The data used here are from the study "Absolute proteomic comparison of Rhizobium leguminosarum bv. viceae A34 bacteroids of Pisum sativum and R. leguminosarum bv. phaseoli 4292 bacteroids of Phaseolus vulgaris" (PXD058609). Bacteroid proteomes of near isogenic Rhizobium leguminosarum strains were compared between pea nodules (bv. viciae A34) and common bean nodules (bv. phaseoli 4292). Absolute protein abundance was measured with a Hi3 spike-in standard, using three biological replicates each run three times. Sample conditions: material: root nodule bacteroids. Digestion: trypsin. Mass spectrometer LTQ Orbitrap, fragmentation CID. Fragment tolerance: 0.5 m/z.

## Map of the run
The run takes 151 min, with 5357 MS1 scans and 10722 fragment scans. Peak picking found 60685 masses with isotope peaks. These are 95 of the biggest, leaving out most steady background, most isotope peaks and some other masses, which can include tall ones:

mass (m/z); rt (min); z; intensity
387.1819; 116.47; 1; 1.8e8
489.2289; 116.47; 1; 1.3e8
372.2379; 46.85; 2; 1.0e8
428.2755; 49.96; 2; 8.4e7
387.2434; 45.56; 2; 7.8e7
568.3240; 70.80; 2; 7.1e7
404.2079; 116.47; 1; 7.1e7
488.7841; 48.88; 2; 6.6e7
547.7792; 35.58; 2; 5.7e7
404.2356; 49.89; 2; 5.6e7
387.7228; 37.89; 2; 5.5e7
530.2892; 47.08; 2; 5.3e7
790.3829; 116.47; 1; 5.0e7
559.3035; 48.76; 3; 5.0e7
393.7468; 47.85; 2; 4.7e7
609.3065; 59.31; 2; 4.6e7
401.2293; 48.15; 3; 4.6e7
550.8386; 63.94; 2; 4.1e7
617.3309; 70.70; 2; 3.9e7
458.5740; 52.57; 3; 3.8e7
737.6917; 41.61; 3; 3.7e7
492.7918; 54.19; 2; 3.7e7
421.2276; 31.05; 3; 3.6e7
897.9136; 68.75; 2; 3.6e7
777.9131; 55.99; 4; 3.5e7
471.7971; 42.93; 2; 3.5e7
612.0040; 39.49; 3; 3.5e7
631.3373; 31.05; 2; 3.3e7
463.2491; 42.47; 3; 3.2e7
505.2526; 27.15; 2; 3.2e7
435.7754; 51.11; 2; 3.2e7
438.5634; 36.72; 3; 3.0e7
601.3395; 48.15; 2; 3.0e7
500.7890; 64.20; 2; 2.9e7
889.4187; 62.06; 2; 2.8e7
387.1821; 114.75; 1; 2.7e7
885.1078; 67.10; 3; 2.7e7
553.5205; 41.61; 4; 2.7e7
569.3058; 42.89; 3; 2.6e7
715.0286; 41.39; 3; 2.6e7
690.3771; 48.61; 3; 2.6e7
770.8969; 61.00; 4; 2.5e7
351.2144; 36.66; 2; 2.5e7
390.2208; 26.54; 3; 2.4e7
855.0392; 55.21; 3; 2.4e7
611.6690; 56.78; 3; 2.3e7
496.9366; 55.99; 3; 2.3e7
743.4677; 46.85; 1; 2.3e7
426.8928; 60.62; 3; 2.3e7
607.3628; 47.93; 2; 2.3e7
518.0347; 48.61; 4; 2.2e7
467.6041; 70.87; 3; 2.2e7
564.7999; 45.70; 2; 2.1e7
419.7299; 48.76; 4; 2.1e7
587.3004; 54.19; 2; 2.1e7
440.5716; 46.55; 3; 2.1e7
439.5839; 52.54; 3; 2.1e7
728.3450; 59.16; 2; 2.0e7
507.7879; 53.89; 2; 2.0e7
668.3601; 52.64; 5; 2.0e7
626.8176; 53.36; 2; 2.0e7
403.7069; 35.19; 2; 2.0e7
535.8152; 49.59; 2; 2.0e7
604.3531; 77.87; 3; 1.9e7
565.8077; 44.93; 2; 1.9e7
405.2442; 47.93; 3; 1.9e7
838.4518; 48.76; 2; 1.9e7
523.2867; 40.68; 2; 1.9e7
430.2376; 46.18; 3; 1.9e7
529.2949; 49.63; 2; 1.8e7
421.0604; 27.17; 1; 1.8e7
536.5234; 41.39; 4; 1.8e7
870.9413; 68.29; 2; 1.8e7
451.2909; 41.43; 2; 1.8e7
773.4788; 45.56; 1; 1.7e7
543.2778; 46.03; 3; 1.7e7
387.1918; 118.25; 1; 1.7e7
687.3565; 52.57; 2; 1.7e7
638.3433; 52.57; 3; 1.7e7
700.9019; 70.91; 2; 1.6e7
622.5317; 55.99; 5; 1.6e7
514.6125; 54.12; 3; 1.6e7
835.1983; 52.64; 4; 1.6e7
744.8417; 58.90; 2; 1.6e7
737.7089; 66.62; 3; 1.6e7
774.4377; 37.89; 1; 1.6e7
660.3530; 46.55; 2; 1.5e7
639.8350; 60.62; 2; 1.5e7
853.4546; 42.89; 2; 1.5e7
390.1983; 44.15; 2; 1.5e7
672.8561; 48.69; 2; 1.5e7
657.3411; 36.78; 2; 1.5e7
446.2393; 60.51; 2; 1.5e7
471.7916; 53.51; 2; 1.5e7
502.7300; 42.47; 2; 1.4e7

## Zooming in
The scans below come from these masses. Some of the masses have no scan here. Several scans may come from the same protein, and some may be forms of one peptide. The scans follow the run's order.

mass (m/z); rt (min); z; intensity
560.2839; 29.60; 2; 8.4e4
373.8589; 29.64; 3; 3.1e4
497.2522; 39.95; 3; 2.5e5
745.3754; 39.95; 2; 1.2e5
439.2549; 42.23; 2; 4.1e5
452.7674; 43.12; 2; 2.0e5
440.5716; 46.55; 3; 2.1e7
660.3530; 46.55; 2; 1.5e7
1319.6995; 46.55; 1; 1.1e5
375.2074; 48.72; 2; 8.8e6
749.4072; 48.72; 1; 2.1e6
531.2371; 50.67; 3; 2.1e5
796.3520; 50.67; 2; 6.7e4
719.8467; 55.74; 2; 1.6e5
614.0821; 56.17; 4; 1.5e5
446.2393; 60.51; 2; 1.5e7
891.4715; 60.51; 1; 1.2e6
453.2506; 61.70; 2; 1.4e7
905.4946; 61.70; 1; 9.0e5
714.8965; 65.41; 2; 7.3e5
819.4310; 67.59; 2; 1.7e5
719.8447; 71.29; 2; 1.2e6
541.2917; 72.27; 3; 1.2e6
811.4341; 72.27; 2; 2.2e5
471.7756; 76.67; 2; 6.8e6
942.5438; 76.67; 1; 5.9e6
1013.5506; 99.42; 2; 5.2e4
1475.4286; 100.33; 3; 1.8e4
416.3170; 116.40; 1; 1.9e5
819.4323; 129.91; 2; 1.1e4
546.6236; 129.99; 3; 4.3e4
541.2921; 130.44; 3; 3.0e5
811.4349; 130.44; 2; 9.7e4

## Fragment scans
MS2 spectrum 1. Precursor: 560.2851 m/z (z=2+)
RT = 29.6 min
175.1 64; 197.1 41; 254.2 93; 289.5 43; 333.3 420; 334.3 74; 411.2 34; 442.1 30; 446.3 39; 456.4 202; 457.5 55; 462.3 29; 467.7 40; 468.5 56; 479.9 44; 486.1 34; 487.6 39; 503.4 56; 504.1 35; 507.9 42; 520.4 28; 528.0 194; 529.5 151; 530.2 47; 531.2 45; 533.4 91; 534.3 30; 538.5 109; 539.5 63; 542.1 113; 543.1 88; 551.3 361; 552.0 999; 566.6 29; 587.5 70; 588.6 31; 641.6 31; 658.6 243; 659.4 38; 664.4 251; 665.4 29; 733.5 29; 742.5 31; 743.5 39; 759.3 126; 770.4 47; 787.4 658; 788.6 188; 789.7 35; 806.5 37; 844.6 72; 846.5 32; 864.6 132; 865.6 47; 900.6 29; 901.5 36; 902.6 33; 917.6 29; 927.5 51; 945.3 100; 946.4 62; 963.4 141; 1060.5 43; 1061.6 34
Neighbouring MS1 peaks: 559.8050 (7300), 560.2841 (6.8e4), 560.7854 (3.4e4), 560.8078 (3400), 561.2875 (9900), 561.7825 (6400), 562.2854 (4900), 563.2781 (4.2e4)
Match: RVAEMAEGTR
Probability correct: 98%
Not ruled out: none found
Peaks accounted for:
787.4 b7
333.3 y3
551.3 precursor-H2O++
664.4 y6
658.6 b6
456.4 b4
788.6 b7 13C
963.4 y9
864.6 y8
533.4 y5
844.6 b8
587.5 b5
175.1 y1
457.5 b4 13C
927.5 b9-H2O
770.4 b7-NH3
865.6 y8 13C
659.4 b6 13C
846.5 y8-H2O
588.6 b5 13C
534.3 y5 13C
665.4 y6 13C
917.6 a9
462.3 y4

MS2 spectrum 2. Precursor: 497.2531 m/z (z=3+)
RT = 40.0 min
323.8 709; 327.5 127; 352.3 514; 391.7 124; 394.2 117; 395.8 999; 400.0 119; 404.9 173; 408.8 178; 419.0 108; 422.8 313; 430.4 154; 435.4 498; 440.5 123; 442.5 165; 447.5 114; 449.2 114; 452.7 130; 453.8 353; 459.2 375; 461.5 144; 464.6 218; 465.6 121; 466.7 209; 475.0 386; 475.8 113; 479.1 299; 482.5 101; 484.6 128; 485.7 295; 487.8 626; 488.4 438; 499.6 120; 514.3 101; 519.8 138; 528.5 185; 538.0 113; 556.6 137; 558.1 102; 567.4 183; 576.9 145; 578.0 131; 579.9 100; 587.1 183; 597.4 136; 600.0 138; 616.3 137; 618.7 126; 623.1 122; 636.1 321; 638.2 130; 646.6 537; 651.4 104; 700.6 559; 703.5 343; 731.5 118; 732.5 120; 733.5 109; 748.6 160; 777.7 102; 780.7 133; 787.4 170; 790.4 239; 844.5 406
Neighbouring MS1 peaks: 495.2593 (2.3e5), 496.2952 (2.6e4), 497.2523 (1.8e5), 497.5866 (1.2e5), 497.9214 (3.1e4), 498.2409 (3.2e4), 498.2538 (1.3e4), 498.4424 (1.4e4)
Match: VRDESISGPNPYR
Probability correct: 99%
Not ruled out: none found
Peaks accounted for:
395.8 y7++
323.8 y5++
700.6 b6
646.6 y5
352.3 y6++
435.4 y3
844.5 b8
703.5 y6
422.8 b8++
790.4 y7
528.5 b10++
787.4 b7
576.9 b11++
452.7 y8++
394.2 b7++

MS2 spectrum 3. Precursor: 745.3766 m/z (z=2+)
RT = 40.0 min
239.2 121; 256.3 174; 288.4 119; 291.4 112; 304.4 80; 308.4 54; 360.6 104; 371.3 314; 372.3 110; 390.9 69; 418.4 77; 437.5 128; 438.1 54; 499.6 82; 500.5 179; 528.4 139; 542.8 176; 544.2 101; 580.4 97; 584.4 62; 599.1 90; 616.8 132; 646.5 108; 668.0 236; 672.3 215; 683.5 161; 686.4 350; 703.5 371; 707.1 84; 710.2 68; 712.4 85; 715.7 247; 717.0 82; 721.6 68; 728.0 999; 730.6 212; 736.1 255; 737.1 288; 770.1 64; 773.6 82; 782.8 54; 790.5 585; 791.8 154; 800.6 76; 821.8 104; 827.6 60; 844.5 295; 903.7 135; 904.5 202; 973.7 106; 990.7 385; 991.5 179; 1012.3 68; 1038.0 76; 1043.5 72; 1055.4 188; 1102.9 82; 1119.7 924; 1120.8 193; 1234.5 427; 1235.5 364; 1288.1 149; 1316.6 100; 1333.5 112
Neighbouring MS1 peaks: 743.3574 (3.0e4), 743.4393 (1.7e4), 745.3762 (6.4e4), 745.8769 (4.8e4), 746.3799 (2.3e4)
The same neutral mass as scan 2, in a different charge state and at about the same time. Recurring here: that scan's b8, b10++, y5, y6 and y7.
Match: VRDESISGPNPYR
Probability correct: 99%
Not ruled out: none found
Peaks accounted for:
1119.7 y10
790.5 y7
990.7 y9
703.5 y6
686.4 y6-NH3
371.3 b3
844.5 b8
1120.8 y10 13C
991.5 y9 13C
256.3 b2
683.5 b6-NH3
528.4 b10++
903.7 y8
239.2 b2-NH3
372.3 b3 13C
646.5 y5
418.4 y3-NH3
827.6 b8-NH3

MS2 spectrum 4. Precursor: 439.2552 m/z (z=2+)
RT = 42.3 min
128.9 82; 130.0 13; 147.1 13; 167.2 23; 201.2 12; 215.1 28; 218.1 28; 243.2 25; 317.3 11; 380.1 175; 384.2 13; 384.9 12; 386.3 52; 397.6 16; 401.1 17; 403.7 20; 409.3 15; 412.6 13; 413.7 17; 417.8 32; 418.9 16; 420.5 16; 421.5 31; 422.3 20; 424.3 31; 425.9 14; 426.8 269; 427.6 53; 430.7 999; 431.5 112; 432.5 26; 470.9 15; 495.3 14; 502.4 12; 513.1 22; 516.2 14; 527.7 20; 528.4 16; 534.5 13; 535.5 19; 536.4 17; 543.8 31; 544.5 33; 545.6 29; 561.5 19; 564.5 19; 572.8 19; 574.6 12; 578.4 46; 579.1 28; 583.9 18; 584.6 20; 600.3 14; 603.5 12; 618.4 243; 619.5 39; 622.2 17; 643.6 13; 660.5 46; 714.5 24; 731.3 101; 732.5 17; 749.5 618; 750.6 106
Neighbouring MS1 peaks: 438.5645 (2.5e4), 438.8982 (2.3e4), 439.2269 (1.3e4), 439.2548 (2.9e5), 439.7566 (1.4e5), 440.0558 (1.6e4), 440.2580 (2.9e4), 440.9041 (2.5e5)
Match: KMGMLVAK
Probability correct: 99%
Not ruled out: none found
Peaks accounted for:
430.7 precursor-H2O++
749.5 y7
618.4 y6
750.6 y7 13C
731.3 b7
660.5 b6
619.5 y6 13C
218.1 y2
243.2 b2-NH3
714.5 b7-NH3
732.5 b7 13C

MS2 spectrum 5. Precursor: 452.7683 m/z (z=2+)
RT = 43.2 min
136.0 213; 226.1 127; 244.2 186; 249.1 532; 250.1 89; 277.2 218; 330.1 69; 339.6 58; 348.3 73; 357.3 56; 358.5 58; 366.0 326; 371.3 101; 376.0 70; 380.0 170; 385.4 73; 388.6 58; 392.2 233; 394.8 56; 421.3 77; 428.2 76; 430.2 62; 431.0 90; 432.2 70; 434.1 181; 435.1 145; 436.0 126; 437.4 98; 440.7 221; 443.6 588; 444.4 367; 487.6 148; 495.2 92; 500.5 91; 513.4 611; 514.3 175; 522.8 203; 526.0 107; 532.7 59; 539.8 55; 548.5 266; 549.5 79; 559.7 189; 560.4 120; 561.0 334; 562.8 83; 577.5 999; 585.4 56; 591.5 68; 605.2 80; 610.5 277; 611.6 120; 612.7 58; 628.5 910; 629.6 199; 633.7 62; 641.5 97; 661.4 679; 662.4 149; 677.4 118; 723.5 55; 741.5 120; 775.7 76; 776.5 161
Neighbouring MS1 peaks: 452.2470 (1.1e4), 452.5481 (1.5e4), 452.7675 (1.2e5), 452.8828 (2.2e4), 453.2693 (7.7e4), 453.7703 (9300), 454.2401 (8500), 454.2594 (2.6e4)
Match: YLDRLPK
Probability correct: 95%
Not ruled out: none found
Peaks accounted for:
628.5 y5
661.4 b5
513.4 y4
443.6 precursor-H2O++
249.1 a2
548.5 b4
392.2 b3
277.2 b2
629.6 y5 13C
244.2 y2
514.3 y4 13C
662.4 b5 13C
226.1 y2-H2O
741.5 y6
549.5 b4 13C
357.3 y3
723.5 y6-H2O

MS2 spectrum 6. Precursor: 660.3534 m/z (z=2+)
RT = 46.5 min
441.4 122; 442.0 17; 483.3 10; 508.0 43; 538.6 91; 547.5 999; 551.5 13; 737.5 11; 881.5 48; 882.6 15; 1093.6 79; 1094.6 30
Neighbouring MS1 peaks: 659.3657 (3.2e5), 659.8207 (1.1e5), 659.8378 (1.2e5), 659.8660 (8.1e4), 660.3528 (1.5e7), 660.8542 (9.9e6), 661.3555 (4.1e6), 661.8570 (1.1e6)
Match: LIPDGSGEFTRK
Probability correct: 90%
Not ruled out: none found
Peaks accounted for:
547.5 y10++
441.4 y8++
538.6 y10-H2O++
1093.6 y10
881.5 y8
1094.6 y10 13C
882.6 y8 13C
551.5 y4

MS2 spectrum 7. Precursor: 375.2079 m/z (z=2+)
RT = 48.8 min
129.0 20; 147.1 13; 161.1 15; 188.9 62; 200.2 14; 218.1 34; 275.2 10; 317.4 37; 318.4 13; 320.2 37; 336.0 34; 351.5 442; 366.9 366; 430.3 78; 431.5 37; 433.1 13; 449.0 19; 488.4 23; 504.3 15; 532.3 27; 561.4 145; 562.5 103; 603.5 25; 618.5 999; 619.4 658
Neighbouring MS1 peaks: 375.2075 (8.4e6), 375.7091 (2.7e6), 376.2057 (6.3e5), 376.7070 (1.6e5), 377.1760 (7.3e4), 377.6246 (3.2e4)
Relative to scan 4, the neutral mass is about 128.09 Da lighter. The peaks in common include that scan's y2 and y6. Shifted by that mass: that scan's b6 to 532.3 (b5 here), b7 to 603.5 (b6 here).
Match: MGMLVAK
Probability correct: 99%
Not ruled out: none found
Peaks accounted for:
618.5 y6
561.4 y5
430.3 y4
188.9 b2
317.4 y3
320.2 b3
218.1 y2
532.3 b5
603.5 b6
129.0 y1-H2O

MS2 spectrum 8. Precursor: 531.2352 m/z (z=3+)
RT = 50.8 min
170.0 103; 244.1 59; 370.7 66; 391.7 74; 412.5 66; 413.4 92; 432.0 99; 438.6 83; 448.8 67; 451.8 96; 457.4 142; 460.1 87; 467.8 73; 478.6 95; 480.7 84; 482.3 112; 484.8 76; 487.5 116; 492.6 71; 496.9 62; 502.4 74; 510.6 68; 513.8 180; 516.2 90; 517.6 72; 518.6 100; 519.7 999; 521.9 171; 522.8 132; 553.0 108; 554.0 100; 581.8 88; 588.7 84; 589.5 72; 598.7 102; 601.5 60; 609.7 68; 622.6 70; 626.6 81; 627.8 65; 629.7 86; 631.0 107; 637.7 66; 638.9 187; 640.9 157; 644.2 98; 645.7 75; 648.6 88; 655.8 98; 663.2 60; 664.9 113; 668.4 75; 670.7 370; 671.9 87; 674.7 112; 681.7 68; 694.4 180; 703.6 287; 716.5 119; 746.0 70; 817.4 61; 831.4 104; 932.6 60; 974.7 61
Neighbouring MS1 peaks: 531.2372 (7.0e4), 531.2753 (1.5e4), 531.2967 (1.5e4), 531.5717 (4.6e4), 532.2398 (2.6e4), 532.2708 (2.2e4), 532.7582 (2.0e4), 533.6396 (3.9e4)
Match: WEDKTTDDYFSGK
Probability correct: 95%
Not ruled out: none found
Peaks accounted for:
703.6 y12++
638.9 y11++
716.5 y6
831.4 y7
581.8 y10++
438.6 b7++
517.6 y9++

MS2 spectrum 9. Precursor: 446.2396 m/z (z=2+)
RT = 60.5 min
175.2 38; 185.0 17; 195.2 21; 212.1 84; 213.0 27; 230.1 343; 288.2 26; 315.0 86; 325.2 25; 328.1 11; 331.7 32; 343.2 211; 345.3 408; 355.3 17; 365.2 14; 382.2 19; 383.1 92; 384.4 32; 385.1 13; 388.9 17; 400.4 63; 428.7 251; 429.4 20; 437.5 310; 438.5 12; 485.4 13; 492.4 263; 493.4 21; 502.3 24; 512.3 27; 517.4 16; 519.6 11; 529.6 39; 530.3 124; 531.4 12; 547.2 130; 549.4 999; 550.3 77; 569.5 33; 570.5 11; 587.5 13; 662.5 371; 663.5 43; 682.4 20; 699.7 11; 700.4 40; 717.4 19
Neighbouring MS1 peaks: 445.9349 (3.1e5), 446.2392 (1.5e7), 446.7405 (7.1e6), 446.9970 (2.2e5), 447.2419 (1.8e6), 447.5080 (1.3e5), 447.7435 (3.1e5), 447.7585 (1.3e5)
Match: DNLGFGLR
Probability correct: 99%
Not ruled out: none found
Peaks accounted for:
549.4 y5
345.3 y3
662.5 y6
230.1 b2
437.5 precursor-H2O++
492.4 y4
343.2 b3
547.2 b5
530.3 b5-NH3
212.1 b2-H2O
550.3 y5 13C
400.4 b4
663.5 y6 13C
700.4 b7-NH3
175.2 y1
331.7 y6++
288.2 y2
325.2 b3-H2O
493.4 y4 13C

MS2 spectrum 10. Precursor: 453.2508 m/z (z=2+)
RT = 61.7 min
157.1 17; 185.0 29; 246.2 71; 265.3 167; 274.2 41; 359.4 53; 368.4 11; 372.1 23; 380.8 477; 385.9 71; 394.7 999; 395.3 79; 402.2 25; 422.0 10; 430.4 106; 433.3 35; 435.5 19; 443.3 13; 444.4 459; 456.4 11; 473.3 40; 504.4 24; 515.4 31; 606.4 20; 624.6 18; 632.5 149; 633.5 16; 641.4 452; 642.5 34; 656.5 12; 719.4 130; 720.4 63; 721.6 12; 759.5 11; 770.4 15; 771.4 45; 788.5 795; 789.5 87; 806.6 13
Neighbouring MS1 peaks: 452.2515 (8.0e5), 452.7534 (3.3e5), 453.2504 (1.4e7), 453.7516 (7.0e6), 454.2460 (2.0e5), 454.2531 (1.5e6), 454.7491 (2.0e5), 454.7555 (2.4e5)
Match: C(cam)LKAPAFV
Probability correct: 99%
Not ruled out: none found
Peaks accounted for:
394.7 b7++
788.5 b7
444.4 precursor-H2O++
641.4 b6
265.3 y2
632.5 y6
789.5 b7 13C
246.2 a2
771.4 b7-NH3
274.2 b2
473.3 b4
433.3 y4
642.5 b6 13C
402.2 b3
504.4 y5
633.5 y6 13C

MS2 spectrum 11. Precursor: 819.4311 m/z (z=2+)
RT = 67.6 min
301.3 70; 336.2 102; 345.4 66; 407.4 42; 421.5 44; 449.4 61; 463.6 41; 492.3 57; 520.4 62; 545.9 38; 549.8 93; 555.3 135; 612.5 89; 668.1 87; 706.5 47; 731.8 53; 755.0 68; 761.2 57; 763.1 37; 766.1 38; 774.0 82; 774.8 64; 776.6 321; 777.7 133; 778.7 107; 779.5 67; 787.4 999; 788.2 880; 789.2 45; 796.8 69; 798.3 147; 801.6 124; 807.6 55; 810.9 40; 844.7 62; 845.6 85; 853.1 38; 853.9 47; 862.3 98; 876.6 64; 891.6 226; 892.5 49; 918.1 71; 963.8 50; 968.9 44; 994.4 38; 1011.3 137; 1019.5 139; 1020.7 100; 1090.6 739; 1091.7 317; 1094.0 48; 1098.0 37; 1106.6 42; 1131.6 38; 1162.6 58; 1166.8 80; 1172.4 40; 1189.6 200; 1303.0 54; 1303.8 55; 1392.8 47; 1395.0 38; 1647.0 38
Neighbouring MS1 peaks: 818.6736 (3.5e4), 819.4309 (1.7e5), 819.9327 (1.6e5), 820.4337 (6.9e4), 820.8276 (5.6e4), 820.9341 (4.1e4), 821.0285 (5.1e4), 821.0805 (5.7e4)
Match: M(ox)GMLVAKDNLGFGLR
Probability correct: 60%
Not ruled out: MGM(ox)LVAKDNLGFGLR, 35%
Peaks accounted for (top candidate):
1090.6 y10
776.6 y7
1091.7 y10 13C
891.6 y8
1189.6 y11
1019.5 y9
777.7 y7 13C
336.2 b3
862.3 b8
345.4 y3
520.4 a5
449.4 b4
492.3 y4
1303.8 y12 13C
1303.0 y12
892.5 y8 13C

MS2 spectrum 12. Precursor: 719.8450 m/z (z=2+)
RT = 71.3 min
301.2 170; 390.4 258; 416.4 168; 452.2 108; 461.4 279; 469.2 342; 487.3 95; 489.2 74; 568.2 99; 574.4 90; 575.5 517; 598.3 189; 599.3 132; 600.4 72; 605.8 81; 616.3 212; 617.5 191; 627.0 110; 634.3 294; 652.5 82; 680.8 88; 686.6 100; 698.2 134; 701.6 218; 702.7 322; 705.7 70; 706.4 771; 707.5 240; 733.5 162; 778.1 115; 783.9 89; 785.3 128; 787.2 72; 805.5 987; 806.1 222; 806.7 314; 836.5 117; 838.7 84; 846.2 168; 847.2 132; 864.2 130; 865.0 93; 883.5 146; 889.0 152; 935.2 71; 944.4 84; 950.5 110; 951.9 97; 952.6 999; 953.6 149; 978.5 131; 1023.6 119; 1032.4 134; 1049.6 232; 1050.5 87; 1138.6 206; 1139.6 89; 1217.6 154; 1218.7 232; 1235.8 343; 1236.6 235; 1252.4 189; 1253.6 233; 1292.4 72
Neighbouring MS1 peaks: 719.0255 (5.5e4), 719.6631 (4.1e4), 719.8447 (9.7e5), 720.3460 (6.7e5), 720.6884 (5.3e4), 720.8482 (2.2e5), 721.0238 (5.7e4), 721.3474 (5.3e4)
Match: SVNDAFVMNAWGK
Probability correct: 99%
Not ruled out: none found
Peaks accounted for:
952.6 y8
805.5 y7
706.4 y6
575.5 y5
1235.8 b11
469.2 b5-H2O
634.3 b6
461.4 y4
390.4 y3
707.5 y6 13C
1236.6 b11 13C
1218.7 b11-NH3
1049.6 b10
616.3 b6-H2O
1138.6 y10
301.2 b3
416.4 b4
733.5 b7
1217.6 b11-H2O
953.6 y8 13C
978.5 b9
1023.6 y9
627.0 y11++
487.3 b5
1139.6 y10 13C
1050.5 b10 13C
1292.4 b12

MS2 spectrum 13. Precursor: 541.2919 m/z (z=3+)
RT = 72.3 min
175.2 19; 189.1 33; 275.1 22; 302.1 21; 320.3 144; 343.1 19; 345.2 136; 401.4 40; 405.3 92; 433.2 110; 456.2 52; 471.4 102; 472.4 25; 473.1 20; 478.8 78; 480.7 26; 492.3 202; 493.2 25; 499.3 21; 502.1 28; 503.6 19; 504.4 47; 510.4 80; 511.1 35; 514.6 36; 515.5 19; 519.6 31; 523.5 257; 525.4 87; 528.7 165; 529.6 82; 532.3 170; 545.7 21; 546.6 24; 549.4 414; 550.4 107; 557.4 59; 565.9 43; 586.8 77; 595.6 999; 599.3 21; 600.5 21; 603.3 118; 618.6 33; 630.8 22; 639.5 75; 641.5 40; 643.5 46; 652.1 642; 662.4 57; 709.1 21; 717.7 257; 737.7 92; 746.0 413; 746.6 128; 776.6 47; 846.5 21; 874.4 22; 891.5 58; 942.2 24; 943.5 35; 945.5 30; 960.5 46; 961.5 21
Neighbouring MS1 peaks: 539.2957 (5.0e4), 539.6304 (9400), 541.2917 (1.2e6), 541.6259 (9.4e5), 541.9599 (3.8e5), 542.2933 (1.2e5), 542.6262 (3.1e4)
Compared with scan 9, this peptide measures about 730.39 Da heavier. Shared peaks include that scan's y1, y3, y4, y5 and y6. Moved by the same mass: that scan's b2 to 960.5 (b9 here).
Match: MGMLVAKDNLGFGLR
Probability correct: 99%
Not ruled out: none found
Peaks accounted for:
595.6 y11++
652.1 y12++
549.4 y5
746.0 y14++
717.7 y13++
492.3 y4
532.3 b5
528.7 b10-H2O++ or b10-NH3++
320.3 b3
345.2 y3
603.3 b6
433.2 b4
550.4 y5 13C
405.3 a4
510.4 y9++
639.5 b12++
891.5 y8
662.4 y6
776.6 y7
960.5 b9
565.9 b11++
189.1 b2
493.2 y4 13C
961.5 b9 13C
846.5 b8
175.2 y1

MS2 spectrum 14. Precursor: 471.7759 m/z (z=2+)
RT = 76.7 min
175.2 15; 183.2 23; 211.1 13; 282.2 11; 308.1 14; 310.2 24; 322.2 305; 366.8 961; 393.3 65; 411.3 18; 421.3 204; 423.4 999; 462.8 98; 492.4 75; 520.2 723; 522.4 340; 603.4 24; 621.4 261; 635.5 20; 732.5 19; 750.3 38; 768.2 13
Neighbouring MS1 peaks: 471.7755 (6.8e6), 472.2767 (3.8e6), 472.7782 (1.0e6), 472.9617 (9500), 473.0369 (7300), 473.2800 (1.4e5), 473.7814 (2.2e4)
Match: (pyro)-QVPIVTFR
Probability correct: 99%
Not ruled out: none found
Peaks accounted for:
423.4 y3
366.8 y6++
520.2 b5
522.4 y4
322.2 y2
621.4 b6
421.3 b4
462.8 precursor-H2O++
492.4 a5
393.3 a4
750.3 b7-H2O
603.4 b6-H2O
183.2 a2
175.2 y1
211.1 b2

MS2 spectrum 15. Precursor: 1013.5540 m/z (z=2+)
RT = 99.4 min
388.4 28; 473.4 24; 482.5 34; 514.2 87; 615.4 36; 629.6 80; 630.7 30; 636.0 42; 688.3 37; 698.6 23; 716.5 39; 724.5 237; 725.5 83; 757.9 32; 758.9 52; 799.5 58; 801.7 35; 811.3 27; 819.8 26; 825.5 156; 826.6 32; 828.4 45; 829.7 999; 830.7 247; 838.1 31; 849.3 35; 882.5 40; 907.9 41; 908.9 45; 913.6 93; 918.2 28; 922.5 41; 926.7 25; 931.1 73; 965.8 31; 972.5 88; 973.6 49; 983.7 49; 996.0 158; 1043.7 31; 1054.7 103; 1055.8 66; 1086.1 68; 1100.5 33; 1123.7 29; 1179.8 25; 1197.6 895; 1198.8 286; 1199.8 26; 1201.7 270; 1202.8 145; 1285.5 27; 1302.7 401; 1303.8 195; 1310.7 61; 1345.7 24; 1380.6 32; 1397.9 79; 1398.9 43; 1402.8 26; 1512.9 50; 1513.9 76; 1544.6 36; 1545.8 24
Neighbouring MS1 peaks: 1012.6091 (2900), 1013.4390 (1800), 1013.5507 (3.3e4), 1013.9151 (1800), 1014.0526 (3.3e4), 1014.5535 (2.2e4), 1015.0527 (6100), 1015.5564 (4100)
Match: RVILFSLPGAFTPIC(cam)STF
Probability correct: 99%
Not ruled out: none found
Peaks accounted for:
829.7 b7
1197.6 y11
1302.7 b12
1201.7 b11
830.7 b7 13C
724.5 y6
1303.8 b12 13C
825.5 y7
1202.8 b11 13C
1054.7 b10
972.5 y8
514.2 y4
725.5 y6 13C
629.6 b5
1397.9 y13
1055.8 b10 13C
1310.7 y12
1512.9 b14
973.6 y8 13C
983.7 b9
1398.9 y13 13C
716.5 b6
801.7 a7
482.5 b4
1100.5 y10
826.6 y7 13C
1043.7 y9
965.8 b9-H2O
630.7 b5 13C
1179.8 y11-H2O
926.7 b8
698.6 b6-H2O

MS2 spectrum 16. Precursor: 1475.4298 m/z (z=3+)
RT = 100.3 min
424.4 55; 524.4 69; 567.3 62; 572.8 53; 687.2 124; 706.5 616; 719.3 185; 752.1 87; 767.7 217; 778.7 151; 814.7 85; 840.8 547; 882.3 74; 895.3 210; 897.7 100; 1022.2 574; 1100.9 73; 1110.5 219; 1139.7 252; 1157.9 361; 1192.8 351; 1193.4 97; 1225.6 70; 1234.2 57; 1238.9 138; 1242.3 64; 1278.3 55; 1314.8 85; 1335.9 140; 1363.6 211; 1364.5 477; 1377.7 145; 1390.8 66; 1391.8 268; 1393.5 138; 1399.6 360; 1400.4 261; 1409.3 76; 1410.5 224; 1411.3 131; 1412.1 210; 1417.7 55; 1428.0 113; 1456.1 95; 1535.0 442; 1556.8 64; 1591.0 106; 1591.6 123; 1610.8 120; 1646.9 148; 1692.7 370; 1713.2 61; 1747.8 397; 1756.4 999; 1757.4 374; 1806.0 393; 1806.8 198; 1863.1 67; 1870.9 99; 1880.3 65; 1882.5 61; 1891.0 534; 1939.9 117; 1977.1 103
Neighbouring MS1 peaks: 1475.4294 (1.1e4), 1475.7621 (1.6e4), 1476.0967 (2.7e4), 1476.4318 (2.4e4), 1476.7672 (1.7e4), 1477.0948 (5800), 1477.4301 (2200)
Match: unknown

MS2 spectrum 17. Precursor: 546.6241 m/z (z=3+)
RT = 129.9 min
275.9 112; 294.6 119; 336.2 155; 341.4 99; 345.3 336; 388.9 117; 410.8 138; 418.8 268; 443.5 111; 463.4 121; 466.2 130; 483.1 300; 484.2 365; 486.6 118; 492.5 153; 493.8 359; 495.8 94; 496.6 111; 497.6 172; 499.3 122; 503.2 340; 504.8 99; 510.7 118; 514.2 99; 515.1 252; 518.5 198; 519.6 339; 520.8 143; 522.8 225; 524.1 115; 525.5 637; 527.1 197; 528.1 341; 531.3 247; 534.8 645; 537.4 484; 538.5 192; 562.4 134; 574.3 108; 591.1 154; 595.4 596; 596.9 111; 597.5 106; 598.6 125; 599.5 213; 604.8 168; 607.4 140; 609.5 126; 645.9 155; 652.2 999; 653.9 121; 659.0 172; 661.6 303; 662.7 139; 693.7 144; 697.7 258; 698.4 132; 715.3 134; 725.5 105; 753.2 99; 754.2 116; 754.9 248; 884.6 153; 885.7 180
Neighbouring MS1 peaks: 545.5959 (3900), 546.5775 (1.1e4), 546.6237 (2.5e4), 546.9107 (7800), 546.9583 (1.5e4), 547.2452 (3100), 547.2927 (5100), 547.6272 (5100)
Compared with scan 13, the neutral mass is about 16.00 Da heavier. Shared peaks include scan 13's y3, y11++ and y12++. Moved by the same mass, divided by the ion's charge: scan 13's b3 to 336.2, y13++ to 725.5, y14++ to 754.2.
Match: MGM(ox)LVAKDNLGFGLR
Probability correct: 90%
Not ruled out: none found
Peaks accounted for:
652.2 y12++
595.4 y11++
484.2 y13+++
503.2 y14+++
345.3 y3
336.2 b3
388.9 y7++
754.2 y14++
725.5 y13++

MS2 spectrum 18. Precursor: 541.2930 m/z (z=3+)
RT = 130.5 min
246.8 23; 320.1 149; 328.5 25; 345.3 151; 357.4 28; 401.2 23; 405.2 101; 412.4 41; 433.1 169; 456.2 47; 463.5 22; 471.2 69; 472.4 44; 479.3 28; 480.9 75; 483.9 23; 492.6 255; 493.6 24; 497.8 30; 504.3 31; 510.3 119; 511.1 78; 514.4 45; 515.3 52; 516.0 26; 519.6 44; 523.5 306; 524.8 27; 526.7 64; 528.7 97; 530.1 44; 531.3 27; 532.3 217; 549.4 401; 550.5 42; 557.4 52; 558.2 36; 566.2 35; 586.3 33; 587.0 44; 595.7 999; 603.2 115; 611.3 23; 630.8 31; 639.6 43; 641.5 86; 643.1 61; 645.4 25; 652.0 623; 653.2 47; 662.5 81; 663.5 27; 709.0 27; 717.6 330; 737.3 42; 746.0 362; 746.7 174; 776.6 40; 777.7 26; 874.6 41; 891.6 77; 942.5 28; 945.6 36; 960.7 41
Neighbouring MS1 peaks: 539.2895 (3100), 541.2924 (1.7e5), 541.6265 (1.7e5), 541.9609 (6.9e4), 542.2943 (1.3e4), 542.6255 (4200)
The same precursor as scan 13, but 58 min later. The peaks in common include that scan's y6, y7, y8, y9++, y11++, y12++, y13++ and y14++.
Match: MGMLVAKDNLGFGLR
Probability correct: 99%
Not ruled out: none found
Peaks accounted for:
595.7 y11++
652.0 y12++
549.4 y5
746.0 y14++
717.6 y13++
492.6 y4
532.3 b5
433.1 b4
345.3 y3
320.1 b3
510.3 y9++
603.2 b6
405.2 a4
528.7 b10-H2O++ or b10-NH3++
662.5 y6
891.6 y8
480.9 b9++
514.4 b5-H2O
550.5 y5 13C
776.6 y7
663.5 y6 13C
777.7 y7 13C
493.6 y4 13C

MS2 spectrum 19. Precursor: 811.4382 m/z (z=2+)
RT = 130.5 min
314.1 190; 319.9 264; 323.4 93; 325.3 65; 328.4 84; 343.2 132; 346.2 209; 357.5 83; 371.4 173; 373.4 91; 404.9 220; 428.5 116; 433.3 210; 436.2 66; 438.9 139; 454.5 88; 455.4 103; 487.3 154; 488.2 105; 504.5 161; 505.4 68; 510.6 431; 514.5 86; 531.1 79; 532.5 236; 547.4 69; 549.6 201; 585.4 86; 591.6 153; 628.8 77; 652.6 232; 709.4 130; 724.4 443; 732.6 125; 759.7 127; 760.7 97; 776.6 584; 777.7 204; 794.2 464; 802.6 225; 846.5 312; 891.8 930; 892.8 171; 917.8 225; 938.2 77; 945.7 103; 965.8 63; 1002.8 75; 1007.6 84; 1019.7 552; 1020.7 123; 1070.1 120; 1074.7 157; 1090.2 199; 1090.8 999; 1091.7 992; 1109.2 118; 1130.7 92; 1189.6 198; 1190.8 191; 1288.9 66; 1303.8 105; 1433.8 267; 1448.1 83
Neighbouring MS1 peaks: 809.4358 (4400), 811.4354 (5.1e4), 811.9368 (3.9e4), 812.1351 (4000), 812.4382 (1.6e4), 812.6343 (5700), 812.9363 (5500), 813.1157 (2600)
The same neutral mass as scan 18, at another charge and at about the same time. Shared peaks include that scan's b4, b5, y5, y7, y8 and y9++.
Match: MGMLVAKDNLGFGLR
Probability correct: 99%
Not ruled out: none found
Peaks accounted for:
1090.8 y10
891.8 y8
776.6 y7
1019.7 y9
724.4 b14++
510.6 y9++
846.5 b8
1433.8 y13
532.5 b5
802.6 precursor-H2O++
433.3 b4
777.7 y7 13C
549.6 y5
1189.6 y11
892.8 y8 13C
504.5 a5
1020.7 y9 13C
1130.7 b11
585.4 b6-H2O
514.5 b5-H2O
328.4 y3-NH3
1002.8 y9-NH3

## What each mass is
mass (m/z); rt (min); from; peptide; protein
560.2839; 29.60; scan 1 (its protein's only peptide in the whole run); RVAEMAEGTR; proA (rests on one peptide)
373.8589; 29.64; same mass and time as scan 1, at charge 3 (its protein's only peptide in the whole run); RVAEMAEGTR; proA (rests on one peptide)
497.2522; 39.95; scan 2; VRDESISGPNPYR; Glutathione-dependent peroxiredoxin (A0A7W9ZZ10)
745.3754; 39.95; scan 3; VRDESISGPNPYR; Glutathione-dependent peroxiredoxin (A0A7W9ZZ10)
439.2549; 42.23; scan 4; KMGMLVAK; Glutathione-dependent peroxiredoxin (A0A7W9ZZ10)
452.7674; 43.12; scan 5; YLDRLPK; Alpha-glucoside transport system ATP-binding protein (A0A7W9ZPX8)
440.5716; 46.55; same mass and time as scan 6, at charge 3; LIPDGSGEFTRK; Glutathione-dependent peroxiredoxin (A0A7W9ZZ10)
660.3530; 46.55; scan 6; LIPDGSGEFTRK; Glutathione-dependent peroxiredoxin (A0A7W9ZZ10)
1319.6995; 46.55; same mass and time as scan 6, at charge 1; LIPDGSGEFTRK; Glutathione-dependent peroxiredoxin (A0A7W9ZZ10)
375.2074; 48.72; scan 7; MGMLVAK; Glutathione-dependent peroxiredoxin (A0A7W9ZZ10)
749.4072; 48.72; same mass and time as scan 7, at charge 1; MGMLVAK; Glutathione-dependent peroxiredoxin (A0A7W9ZZ10)
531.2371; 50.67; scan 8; WEDKTTDDYFSGK; Glutathione-dependent peroxiredoxin (A0A7W9ZZ10)
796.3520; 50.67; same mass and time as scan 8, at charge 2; WEDKTTDDYFSGK; Glutathione-dependent peroxiredoxin (A0A7W9ZZ10)
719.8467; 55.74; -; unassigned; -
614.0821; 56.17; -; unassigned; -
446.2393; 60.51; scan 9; DNLGFGLR; Glutathione-dependent peroxiredoxin (A0A7W9ZZ10)
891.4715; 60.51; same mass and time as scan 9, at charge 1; DNLGFGLR; Glutathione-dependent peroxiredoxin (A0A7W9ZZ10)
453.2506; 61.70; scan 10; C(cam)LKAPAFV; Glutathione-dependent peroxiredoxin (A0A7W9ZZ10)
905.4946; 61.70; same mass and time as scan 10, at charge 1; C(cam)LKAPAFV; Glutathione-dependent peroxiredoxin (A0A7W9ZZ10)
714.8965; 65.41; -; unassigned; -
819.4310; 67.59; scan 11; M(ox)GMLVAKDNLGFGLR (site uncertain); Glutathione-dependent peroxiredoxin (A0A7W9ZZ10)
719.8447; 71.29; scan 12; SVNDAFVMNAWGK; Glutathione-dependent peroxiredoxin (A0A7W9ZZ10)
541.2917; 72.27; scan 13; MGMLVAKDNLGFGLR; Glutathione-dependent peroxiredoxin (A0A7W9ZZ10)
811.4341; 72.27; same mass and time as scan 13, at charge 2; MGMLVAKDNLGFGLR; Glutathione-dependent peroxiredoxin (A0A7W9ZZ10)
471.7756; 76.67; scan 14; (pyro)-QVPIVTFR; Glutathione-dependent peroxiredoxin (A0A7W9ZZ10)
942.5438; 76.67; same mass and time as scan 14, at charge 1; (pyro)-QVPIVTFR; Glutathione-dependent peroxiredoxin (A0A7W9ZZ10)
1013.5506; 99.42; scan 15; RVILFSLPGAFTPIC(cam)STF; Glutathione-dependent peroxiredoxin (A0A7W9ZZ10)
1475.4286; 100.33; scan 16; unassigned; -
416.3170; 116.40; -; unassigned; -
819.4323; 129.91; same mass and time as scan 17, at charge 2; MGM(ox)LVAKDNLGFGLR; Glutathione-dependent peroxiredoxin (A0A7W9ZZ10)
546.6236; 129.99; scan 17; MGM(ox)LVAKDNLGFGLR; Glutathione-dependent peroxiredoxin (A0A7W9ZZ10)
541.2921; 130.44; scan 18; MGMLVAKDNLGFGLR; Glutathione-dependent peroxiredoxin (A0A7W9ZZ10)
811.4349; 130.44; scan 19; MGMLVAKDNLGFGLR; Glutathione-dependent peroxiredoxin (A0A7W9ZZ10)

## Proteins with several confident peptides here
- Scans 2, 3, 4, 6, 7, 8, 9, 10, 11, 12, 13, 14, 15, 17, 18 and 19: 11 peptides of Glutathione-dependent peroxiredoxin (GGE66_006469, A0A7W9ZZ10). These scans cover residues 6-13, 16-59, 83-95, 104-130 and 172-179 of its 179 residues.